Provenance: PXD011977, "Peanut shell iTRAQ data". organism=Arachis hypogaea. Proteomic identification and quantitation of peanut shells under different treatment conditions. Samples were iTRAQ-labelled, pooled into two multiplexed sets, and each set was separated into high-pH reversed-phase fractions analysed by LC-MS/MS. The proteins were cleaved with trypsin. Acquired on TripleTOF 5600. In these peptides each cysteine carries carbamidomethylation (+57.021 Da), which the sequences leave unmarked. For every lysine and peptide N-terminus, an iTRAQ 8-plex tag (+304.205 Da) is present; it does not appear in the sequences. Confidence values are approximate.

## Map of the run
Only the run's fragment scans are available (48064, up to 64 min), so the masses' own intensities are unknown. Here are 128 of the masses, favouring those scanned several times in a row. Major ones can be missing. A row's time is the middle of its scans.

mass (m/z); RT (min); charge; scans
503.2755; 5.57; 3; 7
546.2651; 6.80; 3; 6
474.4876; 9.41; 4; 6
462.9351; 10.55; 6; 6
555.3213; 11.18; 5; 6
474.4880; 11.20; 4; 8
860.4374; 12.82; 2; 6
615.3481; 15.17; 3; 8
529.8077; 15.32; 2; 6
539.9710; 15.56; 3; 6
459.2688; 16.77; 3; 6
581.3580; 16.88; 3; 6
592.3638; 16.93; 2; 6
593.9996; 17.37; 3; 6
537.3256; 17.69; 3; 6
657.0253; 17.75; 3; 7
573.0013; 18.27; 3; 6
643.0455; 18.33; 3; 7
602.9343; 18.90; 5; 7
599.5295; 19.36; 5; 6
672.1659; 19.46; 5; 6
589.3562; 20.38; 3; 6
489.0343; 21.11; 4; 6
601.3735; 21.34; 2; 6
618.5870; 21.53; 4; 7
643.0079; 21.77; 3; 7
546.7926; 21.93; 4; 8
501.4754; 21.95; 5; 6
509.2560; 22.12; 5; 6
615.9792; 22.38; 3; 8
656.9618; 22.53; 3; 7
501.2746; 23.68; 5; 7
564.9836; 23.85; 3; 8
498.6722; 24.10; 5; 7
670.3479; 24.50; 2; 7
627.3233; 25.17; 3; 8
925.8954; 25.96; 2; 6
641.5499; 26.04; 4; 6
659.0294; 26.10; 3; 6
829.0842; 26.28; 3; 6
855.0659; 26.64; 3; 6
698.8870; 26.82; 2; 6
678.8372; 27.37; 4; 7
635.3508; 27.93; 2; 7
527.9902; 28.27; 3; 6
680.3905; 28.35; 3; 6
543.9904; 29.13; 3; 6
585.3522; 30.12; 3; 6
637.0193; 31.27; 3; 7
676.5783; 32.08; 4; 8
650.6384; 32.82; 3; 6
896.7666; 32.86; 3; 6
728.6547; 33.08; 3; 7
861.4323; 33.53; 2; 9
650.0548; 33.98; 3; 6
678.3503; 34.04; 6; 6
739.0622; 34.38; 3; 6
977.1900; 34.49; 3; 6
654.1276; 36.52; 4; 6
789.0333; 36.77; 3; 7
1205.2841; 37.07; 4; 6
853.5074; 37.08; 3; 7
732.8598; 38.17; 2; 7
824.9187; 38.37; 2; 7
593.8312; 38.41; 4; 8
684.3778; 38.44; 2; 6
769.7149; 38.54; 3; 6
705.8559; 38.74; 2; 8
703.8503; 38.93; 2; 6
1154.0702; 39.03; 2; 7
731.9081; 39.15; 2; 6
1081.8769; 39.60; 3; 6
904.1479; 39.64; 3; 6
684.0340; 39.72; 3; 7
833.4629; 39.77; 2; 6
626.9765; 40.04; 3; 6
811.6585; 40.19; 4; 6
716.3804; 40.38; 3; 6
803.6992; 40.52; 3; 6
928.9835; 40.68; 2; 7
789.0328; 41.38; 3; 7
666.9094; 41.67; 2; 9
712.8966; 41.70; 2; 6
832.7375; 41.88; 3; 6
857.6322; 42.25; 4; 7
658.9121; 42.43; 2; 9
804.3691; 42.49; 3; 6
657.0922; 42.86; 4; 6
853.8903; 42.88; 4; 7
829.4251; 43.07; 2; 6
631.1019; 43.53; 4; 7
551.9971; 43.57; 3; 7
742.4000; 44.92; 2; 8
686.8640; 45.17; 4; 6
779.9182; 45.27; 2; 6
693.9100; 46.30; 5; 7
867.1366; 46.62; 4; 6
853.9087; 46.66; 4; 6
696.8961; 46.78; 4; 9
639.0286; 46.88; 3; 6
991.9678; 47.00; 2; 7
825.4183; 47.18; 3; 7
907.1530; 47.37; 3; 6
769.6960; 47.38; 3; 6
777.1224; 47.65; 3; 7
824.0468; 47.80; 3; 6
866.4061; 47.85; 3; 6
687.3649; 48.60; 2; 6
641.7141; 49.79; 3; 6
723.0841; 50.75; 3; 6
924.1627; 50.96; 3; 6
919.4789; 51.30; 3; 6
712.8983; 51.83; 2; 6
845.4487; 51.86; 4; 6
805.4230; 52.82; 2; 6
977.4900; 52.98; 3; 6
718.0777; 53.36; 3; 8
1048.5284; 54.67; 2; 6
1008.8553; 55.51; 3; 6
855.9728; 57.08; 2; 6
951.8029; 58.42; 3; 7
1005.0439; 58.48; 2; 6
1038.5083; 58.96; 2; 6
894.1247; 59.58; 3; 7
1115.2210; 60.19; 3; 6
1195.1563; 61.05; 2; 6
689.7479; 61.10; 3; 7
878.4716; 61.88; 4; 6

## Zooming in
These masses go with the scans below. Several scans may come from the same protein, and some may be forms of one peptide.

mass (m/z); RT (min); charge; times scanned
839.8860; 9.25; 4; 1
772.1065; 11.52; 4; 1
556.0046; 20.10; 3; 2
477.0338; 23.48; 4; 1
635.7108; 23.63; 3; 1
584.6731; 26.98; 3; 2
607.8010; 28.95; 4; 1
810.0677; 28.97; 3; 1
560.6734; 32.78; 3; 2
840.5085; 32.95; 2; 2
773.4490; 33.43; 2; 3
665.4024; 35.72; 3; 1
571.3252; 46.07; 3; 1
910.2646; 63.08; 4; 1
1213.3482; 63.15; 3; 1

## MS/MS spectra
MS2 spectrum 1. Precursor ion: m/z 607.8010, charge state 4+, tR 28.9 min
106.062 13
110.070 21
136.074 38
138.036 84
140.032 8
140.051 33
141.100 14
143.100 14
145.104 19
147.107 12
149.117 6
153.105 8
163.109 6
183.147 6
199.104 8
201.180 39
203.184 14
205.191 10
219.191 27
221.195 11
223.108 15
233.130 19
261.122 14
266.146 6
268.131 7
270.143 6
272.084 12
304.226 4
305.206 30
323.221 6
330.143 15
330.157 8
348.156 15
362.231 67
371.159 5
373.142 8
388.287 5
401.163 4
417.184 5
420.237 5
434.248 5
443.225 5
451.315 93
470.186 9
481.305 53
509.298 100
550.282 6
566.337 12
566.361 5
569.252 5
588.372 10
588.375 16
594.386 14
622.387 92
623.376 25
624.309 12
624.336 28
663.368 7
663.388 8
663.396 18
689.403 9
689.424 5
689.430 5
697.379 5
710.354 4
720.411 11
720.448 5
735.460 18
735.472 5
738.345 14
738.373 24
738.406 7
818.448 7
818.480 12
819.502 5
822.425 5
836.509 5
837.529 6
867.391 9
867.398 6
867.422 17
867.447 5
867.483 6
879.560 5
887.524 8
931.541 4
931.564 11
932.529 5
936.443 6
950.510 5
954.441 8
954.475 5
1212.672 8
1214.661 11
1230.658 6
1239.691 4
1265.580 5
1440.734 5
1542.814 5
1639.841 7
Call: GFDNESPYSIM[Oxidation]FGPDK
Conf.: 99%
Protein: Calnexin homolog (Ahy_A03g012339, A0A445DT61)
Fragment ions:
136.074,immonium Y
330.143,int SPY-H2O
348.156,int SPY
362.231,b1
434.248,y5++
451.315,y1
481.305,a2
509.298,b2
566.337,y2
624.336,b3
663.396,y3
720.411,y4
738.373,b4
867.422,b5
867.483,y5
936.443,b6-H2O
954.441,b6
1214.661,y8

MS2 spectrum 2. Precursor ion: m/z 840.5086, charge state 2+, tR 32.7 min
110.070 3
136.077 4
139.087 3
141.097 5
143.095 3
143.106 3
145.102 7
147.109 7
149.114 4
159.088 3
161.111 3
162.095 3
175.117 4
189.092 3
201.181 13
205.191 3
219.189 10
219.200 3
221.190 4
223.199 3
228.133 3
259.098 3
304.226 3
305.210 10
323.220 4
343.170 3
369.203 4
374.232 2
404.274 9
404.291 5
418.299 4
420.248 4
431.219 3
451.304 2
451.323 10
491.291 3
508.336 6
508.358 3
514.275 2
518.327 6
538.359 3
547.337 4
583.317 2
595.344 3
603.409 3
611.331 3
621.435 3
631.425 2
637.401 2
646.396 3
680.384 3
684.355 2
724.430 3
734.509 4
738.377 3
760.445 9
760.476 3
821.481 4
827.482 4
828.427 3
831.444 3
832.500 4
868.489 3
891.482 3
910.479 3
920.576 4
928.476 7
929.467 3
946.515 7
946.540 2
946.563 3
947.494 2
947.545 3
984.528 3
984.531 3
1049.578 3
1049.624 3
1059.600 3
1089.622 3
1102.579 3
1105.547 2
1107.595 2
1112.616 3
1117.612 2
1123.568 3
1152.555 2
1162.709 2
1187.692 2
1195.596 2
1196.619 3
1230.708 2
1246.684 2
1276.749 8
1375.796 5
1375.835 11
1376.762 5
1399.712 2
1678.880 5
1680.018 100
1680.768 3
Call: VNLEADILGK
Conf.: 99%
Protein: Riboflavin synthase (Ahy_A03g015634, A0A445E0T7)
Fragment ions:
404.274,b1
451.323,y1
508.336,y2
518.327,b2
603.409,a3
621.435,y3
734.509,y4
760.445,b4
832.500,y5-NH3
920.576,y6
946.515,b6
1049.624,y7
1059.600,b7
1162.709,y8
1276.749,y9
1680.018,prec

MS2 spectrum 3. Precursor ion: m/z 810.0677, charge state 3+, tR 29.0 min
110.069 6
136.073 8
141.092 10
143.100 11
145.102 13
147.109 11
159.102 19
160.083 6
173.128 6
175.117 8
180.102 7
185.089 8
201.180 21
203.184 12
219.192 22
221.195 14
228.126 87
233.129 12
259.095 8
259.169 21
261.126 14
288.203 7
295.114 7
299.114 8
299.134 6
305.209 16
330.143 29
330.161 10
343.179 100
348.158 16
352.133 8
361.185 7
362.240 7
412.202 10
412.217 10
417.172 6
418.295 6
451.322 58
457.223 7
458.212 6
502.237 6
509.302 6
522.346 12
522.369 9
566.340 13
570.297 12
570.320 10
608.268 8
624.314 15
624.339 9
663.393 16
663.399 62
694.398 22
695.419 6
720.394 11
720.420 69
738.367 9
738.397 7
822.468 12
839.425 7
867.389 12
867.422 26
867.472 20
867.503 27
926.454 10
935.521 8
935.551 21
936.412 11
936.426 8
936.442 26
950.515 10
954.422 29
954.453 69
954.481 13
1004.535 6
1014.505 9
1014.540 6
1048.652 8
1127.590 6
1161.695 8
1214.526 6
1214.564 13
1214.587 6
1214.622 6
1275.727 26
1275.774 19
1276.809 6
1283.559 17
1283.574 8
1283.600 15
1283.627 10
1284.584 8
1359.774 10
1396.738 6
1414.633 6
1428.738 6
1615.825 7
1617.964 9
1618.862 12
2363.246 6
Same neutral mass as scan 1, at another charge and at about the same time. Recurring here: that scan's b4, b5, b6, y1, y2, y3, y4 and y5.
Call: GFDNESPYSIM[Oxidation]FGPDK
Conf.: 99%
Protein: Calnexin homolog (Ahy_A03g012339, A0A445DT61)
Fragment ions:
136.073,immonium Y
330.143,int SPY-H2O
348.158,int SPY
352.133,int M[Oxidation]FG
362.240,b1
451.322,y1
509.302,b2
566.340,y2
624.339,b3
663.399,y3
720.420,y4
738.367,b4
839.425,a5
867.422,b5
867.503,y5
926.454,a6
936.442,b6-H2O
954.453,b6
1014.540,y6
1127.590,y7
1214.564,b8
1214.622,y8
1283.574,b9-H2O
1284.584,b9-NH3

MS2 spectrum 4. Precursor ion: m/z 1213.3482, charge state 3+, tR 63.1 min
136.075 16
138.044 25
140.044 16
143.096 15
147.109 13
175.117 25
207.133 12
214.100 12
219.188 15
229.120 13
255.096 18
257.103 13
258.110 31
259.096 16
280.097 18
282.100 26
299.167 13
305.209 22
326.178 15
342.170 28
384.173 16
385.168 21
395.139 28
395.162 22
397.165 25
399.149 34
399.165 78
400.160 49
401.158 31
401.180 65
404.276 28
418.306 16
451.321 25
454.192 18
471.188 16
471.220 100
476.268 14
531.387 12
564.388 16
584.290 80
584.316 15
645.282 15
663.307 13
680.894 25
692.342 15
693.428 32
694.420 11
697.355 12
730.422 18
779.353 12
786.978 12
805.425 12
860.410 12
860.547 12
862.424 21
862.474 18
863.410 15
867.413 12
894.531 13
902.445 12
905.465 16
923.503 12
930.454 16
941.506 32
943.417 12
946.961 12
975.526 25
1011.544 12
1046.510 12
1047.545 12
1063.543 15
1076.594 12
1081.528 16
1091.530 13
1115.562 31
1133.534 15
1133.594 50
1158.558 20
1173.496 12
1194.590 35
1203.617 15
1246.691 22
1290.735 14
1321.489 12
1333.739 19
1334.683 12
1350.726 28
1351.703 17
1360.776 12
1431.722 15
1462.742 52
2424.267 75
Call: LIYLNNPDLVLFVGEALVGNDAVDQLSK
Conf.: 60%
Protein: SRP54-type proteins GTP-binding domain-containing protein (Ahy_A01g001377, A0A445EN23), if the peptide is right
Fragment ions:
136.075,immonium Y
418.306,b1
451.321,y1
531.387,b2
894.531,y5
1350.726,y10
1360.776,b9

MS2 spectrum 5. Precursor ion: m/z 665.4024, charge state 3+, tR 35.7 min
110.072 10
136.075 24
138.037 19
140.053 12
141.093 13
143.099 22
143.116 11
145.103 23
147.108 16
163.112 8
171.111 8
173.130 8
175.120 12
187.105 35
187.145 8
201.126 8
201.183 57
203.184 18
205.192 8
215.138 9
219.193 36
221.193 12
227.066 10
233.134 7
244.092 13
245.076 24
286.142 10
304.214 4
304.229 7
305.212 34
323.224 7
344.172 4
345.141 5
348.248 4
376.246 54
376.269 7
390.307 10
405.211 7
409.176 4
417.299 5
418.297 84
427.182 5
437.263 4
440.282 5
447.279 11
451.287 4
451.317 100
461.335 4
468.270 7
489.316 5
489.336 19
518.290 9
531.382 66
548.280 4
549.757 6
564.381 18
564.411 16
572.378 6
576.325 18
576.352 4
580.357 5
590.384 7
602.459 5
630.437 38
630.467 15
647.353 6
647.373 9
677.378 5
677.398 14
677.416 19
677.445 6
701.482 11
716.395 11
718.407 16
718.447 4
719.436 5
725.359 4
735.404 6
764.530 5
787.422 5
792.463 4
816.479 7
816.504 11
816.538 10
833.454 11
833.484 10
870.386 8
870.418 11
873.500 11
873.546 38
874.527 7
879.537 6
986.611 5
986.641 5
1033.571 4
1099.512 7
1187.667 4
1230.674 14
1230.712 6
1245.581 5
Call: IIVADGLEDVTIK
Conf.: 99%
Protein: Protein-serine/threonine kinase (Ahy_B03g065138, A0A445A0T6)
Fragment ions:
244.092,int ADG
286.142,int VAD
305.212,intact tag
390.307,a1
418.297,b1
440.282,y5++
451.317,y1
531.382,b2
564.411,y2
602.459,a3
630.437,b3
647.373,y9++
701.482,b4
764.530,y4
816.504,b5
873.546,b6
879.537,y5
986.611,b7
1230.674,b9

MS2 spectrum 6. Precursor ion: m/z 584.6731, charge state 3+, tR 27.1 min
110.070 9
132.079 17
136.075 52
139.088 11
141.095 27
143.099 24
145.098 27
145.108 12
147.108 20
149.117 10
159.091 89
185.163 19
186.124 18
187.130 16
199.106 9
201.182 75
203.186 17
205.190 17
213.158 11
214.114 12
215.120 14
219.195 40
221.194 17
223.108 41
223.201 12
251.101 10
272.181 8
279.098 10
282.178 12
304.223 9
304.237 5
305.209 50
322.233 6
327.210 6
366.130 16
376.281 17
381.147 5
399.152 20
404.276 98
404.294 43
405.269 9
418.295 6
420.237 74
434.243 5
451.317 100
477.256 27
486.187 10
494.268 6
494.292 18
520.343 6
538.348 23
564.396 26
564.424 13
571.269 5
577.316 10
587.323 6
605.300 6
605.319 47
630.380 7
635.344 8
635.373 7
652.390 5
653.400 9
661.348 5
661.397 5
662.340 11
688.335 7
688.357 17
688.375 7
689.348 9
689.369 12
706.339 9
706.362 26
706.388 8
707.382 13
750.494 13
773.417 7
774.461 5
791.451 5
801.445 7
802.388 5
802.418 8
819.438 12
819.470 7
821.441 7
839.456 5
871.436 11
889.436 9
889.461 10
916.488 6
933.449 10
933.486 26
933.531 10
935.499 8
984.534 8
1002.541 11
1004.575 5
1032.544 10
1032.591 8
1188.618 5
Call: VPEGDSLWIK
Conf.: 99%
Protein: Riboflavin synthase (Ahy_A03g015634, A0A445E0T7)
Fragment ions:
159.091,immonium W
305.209,intact tag
376.281,a1
399.152,int PEGD
404.276,b1
451.317,y1
564.396,y2
630.380,b3
750.494,y3
802.418,b5
871.436,b6-H2O
889.461,b6
984.534,b7-H2O
1002.541,b7
1188.618,b8

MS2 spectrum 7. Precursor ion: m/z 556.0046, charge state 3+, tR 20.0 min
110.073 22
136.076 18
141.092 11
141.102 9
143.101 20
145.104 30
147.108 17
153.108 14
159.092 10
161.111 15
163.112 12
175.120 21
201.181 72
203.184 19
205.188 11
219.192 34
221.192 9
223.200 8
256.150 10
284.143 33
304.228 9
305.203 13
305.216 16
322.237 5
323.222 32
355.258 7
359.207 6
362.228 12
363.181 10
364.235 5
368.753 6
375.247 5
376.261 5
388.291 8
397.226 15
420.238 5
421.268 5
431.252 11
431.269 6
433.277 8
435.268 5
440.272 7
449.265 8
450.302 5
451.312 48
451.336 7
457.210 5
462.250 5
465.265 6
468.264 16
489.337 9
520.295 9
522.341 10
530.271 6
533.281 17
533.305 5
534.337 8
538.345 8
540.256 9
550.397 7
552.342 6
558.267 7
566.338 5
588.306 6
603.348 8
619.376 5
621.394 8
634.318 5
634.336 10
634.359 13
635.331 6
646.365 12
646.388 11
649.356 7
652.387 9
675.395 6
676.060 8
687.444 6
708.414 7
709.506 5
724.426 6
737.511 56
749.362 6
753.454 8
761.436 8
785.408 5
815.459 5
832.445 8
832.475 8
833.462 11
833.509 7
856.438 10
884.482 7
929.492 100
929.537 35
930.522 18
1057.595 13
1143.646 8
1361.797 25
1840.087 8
Call: KPWIAVGMR
Conf.: 99%
Protein: Delta(24)-sterol reductase (Ahy_B03g067855, A0A445A7Z2)
Fragment ions:
159.092,immonium W
175.120,y1
363.181,y3
462.250,y4
533.281,y5
646.365,y6
709.506,a1
737.511,b1
832.445,y7
833.509,prec++
929.492,y8

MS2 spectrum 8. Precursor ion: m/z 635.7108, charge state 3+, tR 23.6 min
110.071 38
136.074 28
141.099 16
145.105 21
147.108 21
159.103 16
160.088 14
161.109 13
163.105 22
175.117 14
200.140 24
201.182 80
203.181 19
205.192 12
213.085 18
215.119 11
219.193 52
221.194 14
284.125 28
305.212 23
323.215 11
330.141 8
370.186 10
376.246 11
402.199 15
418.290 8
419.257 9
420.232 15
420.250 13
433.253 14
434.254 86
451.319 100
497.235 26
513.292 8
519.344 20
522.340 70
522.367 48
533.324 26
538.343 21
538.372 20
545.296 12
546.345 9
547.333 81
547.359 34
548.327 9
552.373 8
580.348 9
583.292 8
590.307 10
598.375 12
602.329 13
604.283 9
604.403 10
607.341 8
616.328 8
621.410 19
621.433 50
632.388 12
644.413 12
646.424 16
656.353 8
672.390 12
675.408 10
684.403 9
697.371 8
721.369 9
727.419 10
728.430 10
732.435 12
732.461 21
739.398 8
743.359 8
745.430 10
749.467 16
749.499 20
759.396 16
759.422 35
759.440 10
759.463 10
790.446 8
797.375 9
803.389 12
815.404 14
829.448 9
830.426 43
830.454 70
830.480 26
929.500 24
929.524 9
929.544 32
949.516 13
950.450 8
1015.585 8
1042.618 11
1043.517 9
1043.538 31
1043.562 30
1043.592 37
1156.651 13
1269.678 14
Call: EIPDAVNIQVAK
Conf.: 99%
Protein: Ribokinase (Ahy_B08g091990, A0A444Y2Z5)
Fragment ions:
284.125,int PDA
305.212,intact tag
434.254,b1
451.319,y1
497.235,int PDAVN
519.344,a2
538.343,y7++
547.333,b2
604.403,y3-NH3
621.433,y3
732.461,y4-NH3
759.422,b4
830.454,b5
929.524,b6
1043.562,b7
1156.651,b8

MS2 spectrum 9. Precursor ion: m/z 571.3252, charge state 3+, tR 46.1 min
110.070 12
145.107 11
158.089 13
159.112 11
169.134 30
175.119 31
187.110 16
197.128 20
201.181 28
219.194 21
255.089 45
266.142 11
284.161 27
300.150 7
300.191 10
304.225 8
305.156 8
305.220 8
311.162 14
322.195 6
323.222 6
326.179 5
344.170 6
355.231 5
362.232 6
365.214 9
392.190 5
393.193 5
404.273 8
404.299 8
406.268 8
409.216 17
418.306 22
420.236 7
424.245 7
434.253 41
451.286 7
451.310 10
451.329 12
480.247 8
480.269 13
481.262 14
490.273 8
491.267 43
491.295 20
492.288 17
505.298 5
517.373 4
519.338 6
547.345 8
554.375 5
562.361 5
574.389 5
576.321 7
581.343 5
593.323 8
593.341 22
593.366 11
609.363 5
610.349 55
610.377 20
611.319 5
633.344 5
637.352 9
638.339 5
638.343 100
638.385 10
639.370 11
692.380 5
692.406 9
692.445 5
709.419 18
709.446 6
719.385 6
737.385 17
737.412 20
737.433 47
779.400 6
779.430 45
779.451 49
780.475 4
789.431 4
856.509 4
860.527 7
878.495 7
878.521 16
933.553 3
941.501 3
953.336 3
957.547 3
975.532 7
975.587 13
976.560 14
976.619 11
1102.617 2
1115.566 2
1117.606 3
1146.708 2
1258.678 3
Call: EGFVPVSVIASFR
Conf.: 99%
Protein: La-related protein 6A (Ahy_A10g051338, A0A445BCG4)
Fragment ions:
158.089,y1-NH3
175.119,y1
284.161,int PVS
300.191,int SVI
305.156,y2-NH3
392.190,y3-NH3
406.268,a1
409.216,y3
434.253,b1
480.247,y4
491.267,b2
576.321,y5-NH3
593.341,y5
610.349,a3
638.343,b3
692.406,y6
709.419,a4
737.412,b4
779.451,y7
878.521,y8
933.553,b6
957.547,y9-H2O

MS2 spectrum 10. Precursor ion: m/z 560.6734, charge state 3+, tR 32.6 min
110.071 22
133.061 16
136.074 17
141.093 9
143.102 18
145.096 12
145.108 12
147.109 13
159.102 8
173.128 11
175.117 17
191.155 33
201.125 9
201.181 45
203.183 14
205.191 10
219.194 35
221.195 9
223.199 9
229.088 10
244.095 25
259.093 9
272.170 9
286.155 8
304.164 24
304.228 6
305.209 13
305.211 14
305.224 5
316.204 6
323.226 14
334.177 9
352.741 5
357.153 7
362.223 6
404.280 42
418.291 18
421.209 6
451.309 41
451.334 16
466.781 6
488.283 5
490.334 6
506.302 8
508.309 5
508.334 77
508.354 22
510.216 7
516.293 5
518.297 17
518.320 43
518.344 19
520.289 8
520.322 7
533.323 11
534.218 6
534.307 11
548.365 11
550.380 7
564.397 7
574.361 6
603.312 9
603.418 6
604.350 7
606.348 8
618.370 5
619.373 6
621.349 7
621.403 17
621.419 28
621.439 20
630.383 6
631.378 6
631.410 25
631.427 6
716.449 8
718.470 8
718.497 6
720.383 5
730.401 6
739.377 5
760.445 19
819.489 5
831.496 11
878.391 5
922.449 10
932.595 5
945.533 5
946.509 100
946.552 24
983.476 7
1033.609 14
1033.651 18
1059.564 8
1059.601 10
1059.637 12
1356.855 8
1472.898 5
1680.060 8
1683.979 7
Same neutral mass as scan 2, in a different charge state and at about the same time. Recurring here: that scan's b1, b2, b4, b6, b7 and y2.
Call: VNLEADILGK
Conf.: 99%
Protein: Riboflavin synthase (Ahy_A03g015634, A0A445E0T7)
Fragment ions:
305.211,intact tag
404.280,b1
451.309,y1
490.334,a2
508.334,y2
516.293,y7-H2O++
518.320,b2
603.418,a3
621.419,y3
631.410,b3
760.445,b4
831.496,b5
946.509,b6
1059.601,b7

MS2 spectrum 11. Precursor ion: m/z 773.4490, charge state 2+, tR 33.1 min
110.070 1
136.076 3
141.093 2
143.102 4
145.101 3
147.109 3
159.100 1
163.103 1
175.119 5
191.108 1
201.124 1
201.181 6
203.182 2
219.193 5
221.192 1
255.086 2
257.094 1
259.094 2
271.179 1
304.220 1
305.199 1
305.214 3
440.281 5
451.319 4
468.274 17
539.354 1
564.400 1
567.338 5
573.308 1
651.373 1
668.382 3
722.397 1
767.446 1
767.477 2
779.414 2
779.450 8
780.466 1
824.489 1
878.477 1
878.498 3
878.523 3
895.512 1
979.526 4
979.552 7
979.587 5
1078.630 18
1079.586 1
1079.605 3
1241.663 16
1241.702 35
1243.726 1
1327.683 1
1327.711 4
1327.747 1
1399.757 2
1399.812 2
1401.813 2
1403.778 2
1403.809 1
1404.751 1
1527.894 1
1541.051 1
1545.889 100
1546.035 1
Call: YVTVGAYSLLR
Conf.: 99%
Protein: Uncharacterized protein (Ahy_B03g064011, A0A444ZYG1)
Fragment ions:
136.076,immonium Y
175.119,y1
271.179,y2-NH3
440.281,a1
468.274,b1
539.354,a2
567.338,b2
651.373,y5
668.382,b3
767.446,b4
779.450,y7
824.489,b5
878.498,y8
895.512,b6
979.552,y9
1078.630,y10
1545.889,prec

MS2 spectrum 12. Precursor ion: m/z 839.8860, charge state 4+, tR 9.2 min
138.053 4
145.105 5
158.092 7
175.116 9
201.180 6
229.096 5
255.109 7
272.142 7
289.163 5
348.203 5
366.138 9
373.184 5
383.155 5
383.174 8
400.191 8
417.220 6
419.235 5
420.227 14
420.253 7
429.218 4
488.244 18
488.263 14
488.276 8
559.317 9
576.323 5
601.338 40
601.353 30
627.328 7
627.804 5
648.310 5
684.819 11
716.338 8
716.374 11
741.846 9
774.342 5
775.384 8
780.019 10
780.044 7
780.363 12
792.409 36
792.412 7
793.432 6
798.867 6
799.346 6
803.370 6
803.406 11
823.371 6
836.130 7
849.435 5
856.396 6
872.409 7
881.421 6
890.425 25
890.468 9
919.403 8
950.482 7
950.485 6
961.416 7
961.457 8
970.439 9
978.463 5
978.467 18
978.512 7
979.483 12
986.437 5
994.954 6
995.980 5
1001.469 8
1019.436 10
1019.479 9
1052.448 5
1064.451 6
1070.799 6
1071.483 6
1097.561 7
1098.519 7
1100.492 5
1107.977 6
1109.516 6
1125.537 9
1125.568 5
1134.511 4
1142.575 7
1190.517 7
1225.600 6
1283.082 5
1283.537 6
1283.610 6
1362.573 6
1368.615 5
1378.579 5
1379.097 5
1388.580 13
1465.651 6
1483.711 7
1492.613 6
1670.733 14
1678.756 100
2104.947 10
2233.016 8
Call: DRTDGEFQDNNLRENNDESSDIAQNR
Conf.: 99%
Protein: RRM domain-containing protein (Ahy_A04g017532, A0A445DBC1)
Fragment ions:
158.092,y1-NH3
175.116,y1
289.163,y2
373.184,int RTD
400.191,y3-NH3
417.220,y3
488.263,y4
559.317,b2-NH3
601.338,y5
684.819,b9++
716.374,y6
741.846,b10++
775.384,b4-NH3
780.019,b17+++
792.412,b4
798.867,b11++
803.406,y7
849.435,b5
872.409,y8-H2O
890.425,y8
919.403,b21+++
950.482,a6
961.457,b6-NH3
978.467,b6
986.437,y17-NH3++
994.954,y17++
1001.469,y9-H2O
1019.479,y9
1052.448,y18++
1107.977,y19-NH3++
1125.537,b7
1134.511,y10
1283.082,y22++
1362.573,y12
1368.615,b9
1378.579,b21++
1465.651,b10-NH3
1678.756,prec++

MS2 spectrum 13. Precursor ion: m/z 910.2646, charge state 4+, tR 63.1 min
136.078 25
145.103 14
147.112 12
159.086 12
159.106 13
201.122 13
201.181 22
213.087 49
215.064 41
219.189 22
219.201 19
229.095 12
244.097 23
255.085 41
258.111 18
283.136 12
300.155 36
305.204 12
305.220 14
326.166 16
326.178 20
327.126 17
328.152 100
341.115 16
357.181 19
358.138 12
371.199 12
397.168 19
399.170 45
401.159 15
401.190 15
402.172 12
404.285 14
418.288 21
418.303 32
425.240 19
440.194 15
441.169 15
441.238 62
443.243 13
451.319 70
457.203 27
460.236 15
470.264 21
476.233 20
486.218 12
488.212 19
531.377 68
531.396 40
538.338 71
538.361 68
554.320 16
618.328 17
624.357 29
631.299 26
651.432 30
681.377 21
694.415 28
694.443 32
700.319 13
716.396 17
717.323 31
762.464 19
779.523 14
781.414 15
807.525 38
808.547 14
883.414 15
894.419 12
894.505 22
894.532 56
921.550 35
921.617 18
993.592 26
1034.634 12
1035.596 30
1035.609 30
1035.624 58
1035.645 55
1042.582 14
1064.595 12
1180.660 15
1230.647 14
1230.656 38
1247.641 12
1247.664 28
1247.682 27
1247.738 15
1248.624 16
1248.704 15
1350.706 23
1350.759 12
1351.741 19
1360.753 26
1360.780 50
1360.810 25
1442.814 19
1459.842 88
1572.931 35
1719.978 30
Call: LIYLNNPDLVLFVGEALVGNDAVDQLSK
Conf.: 99%
Protein: SRP54-type proteins GTP-binding domain-containing protein (Ahy_A01g001377, A0A445EN23)
Fragment ions:
136.078,immonium Y
418.303,b1
425.240,int PDLV
441.169,int NNPD
451.319,y1
531.377,b2
651.432,y3
694.443,b3
716.396,y11-H2O++
762.464,y4-NH3
807.525,b4
894.532,y5
993.592,y6
1035.609,b6
1230.656,b8-NH3
1247.682,b8
1350.706,y10
1360.780,b9
1442.814,b10-NH3
1459.842,b10
1572.931,b11
1719.978,b12

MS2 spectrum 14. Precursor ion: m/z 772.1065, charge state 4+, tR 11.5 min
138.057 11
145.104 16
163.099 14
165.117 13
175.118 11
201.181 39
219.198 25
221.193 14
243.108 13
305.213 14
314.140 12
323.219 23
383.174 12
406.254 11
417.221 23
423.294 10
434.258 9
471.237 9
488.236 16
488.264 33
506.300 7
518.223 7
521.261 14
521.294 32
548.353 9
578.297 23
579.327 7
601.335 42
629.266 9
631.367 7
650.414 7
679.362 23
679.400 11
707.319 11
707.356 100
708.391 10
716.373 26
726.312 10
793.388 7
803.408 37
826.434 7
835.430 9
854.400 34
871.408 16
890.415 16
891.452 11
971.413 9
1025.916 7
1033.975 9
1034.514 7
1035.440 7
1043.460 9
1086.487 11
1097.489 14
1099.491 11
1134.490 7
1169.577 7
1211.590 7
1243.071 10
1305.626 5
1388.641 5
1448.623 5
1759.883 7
Against scan 12, the neutral mass is about 271.12 Da lighter. Recurring here: that scan's y1, y3, y4, y5, y6, y7 and y10. Moved by the same mass: that scan's b4 to 521.294 (b2 here), b6 to 707.356 (b4 here), b9 to 1097.489 (b7 here).
Call: TDGEFQDNNLRENNDESSDIAQNR
Conf.: 99%
Protein: RRM domain-containing protein (Ahy_A04g017532, A0A445DBC1)
Fragment ions:
175.118,y1
305.213,intact tag
406.254,b1
417.221,y3
471.237,y4-NH3
488.264,y4
521.294,b2
601.335,y5
679.362,a4
707.356,b4
716.373,y6
803.408,y7
1033.975,b15++
1043.460,y18-H2O++
1097.489,b7
1134.490,y10

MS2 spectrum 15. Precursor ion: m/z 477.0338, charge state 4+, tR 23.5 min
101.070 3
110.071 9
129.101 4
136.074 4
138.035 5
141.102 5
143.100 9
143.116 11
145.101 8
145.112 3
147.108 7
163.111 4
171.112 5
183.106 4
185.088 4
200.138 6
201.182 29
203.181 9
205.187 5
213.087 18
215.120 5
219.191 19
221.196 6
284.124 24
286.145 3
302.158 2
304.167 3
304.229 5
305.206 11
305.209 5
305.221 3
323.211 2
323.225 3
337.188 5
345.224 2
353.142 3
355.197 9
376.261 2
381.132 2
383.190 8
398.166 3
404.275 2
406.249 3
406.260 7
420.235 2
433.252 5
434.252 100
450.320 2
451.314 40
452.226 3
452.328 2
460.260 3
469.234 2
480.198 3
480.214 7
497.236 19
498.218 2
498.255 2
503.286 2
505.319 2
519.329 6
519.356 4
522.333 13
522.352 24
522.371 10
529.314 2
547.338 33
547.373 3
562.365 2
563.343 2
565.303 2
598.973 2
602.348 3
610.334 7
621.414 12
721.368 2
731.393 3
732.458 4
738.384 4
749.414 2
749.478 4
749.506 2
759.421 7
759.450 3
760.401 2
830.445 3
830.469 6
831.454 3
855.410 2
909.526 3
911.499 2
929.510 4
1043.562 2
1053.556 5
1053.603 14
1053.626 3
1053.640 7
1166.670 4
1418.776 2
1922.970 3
Same neutral mass as scan 8, in a different charge state and at about the same time. The peaks in common include scan 8's b1, b2, b4, b5, b6, b7 and y1.
Call: EIPDAVNIQVAK
Conf.: 99%
Protein: Ribokinase (Ahy_B08g091990, A0A444Y2Z5)
Fragment ions:
101.070,immonium Q
284.124,int PDA
305.209,intact tag
383.190,int PDAV
406.260,a1
434.252,b1
451.314,y1
497.236,int PDAVN
505.319,y2-NH3
522.352,y2
547.338,b2
621.414,y3
732.458,y4-NH3
749.478,y4
759.421,b4
830.445,b5
911.499,b6-H2O
929.510,b6
1043.562,b7

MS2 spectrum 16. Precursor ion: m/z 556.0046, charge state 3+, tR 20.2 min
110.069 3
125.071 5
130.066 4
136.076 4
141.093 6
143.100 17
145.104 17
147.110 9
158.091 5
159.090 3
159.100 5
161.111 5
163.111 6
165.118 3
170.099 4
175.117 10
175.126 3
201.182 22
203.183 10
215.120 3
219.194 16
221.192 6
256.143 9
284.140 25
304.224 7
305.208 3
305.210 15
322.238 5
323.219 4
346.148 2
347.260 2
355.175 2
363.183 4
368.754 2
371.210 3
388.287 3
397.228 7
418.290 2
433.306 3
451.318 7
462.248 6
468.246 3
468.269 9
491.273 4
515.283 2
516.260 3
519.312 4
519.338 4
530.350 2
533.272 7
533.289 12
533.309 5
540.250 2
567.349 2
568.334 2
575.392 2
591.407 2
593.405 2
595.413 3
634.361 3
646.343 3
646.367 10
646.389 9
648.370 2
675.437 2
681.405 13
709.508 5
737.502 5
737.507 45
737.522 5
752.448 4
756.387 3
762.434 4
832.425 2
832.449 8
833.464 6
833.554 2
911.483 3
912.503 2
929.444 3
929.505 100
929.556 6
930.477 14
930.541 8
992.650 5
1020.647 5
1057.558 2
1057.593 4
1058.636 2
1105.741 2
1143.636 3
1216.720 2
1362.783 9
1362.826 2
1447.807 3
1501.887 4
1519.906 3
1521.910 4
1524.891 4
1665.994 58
The same precursor as scan 7 and at about the same time. Recurring here: that scan's b1, y1, y3, y4, y5, y6, y7 and y8.
Call: KPWIAVGMR
Conf.: 99%
Protein: Delta(24)-sterol reductase (Ahy_B03g067855, A0A445A7Z2)
Fragment ions:
158.091,y1-NH3
159.090,immonium W
175.117,y1
305.210,intact tag
346.148,y3-NH3
363.183,y3
371.210,int WIA
462.248,y4
516.260,y5-NH3
533.289,y5
646.367,y6
709.508,a1
737.507,b1
832.449,y7
929.505,y8
992.650,a3
1020.647,b3

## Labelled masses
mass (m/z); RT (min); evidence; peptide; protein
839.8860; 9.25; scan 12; DRTDGEFQDNNLRENNDESSDIAQNR; RRM domain-containing protein (A0A445DBC1)
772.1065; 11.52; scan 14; TDGEFQDNNLRENNDESSDIAQNR; RRM domain-containing protein (A0A445DBC1)
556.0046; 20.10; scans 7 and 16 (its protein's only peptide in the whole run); KPWIAVGMR; Delta(24)-sterol reductase (A0A445A7Z2) (rests on one peptide)
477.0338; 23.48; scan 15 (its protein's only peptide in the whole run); EIPDAVNIQVAK; Ribokinase (A0A444Y2Z5) (rests on one peptide)
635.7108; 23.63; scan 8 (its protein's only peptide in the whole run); EIPDAVNIQVAK; Ribokinase (A0A444Y2Z5) (rests on one peptide)
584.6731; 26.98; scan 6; VPEGDSLWIK; Riboflavin synthase (A0A445E0T7)
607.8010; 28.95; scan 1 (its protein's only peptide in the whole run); GFDNESPYSIM[Oxidation]FGPDK; Calnexin homolog (A0A445DT61) (rests on one peptide)
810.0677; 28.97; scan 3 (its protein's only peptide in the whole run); GFDNESPYSIM[Oxidation]FGPDK; Calnexin homolog (A0A445DT61) (rests on one peptide)
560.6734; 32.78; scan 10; VNLEADILGK; Riboflavin synthase (A0A445E0T7)
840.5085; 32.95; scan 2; VNLEADILGK; Riboflavin synthase (A0A445E0T7)
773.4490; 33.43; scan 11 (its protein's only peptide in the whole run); YVTVGAYSLLR; Uncharacterized protein (A0A444ZYG1) (rests on one peptide)
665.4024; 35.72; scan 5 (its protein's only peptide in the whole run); IIVADGLEDVTIK; Protein-serine/threonine kinase (A0A445A0T6) (rests on one peptide)
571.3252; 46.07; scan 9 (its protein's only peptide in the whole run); EGFVPVSVIASFR; La-related protein 6A (A0A445BCG4) (rests on one peptide)
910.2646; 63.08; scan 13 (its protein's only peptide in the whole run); LIYLNNPDLVLFVGEALVGNDAVDQLSK; SRP54-type proteins GTP-binding domain-containing protein (A0A445EN23) (rests on one peptide)
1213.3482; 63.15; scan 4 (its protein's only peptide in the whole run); LIYLNNPDLVLFVGEALVGNDAVDQLSK (uncertain); SRP54-type proteins GTP-binding domain-containing protein (A0A445EN23), if the peptide is right (rests on one peptide)

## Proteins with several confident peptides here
- Scans 2, 6 and 10: 2 peptides of Riboflavin synthase (Ahy_A03g015634, A0A445E0T7). These scans cover residues 197-206 and 265-274 of its 289 residues.
- Scans 12 and 14: 2 peptides of RRM domain-containing protein (Ahy_A04g017532, A0A445DBC1). These scans cover residues 259-284 of its 285 residues.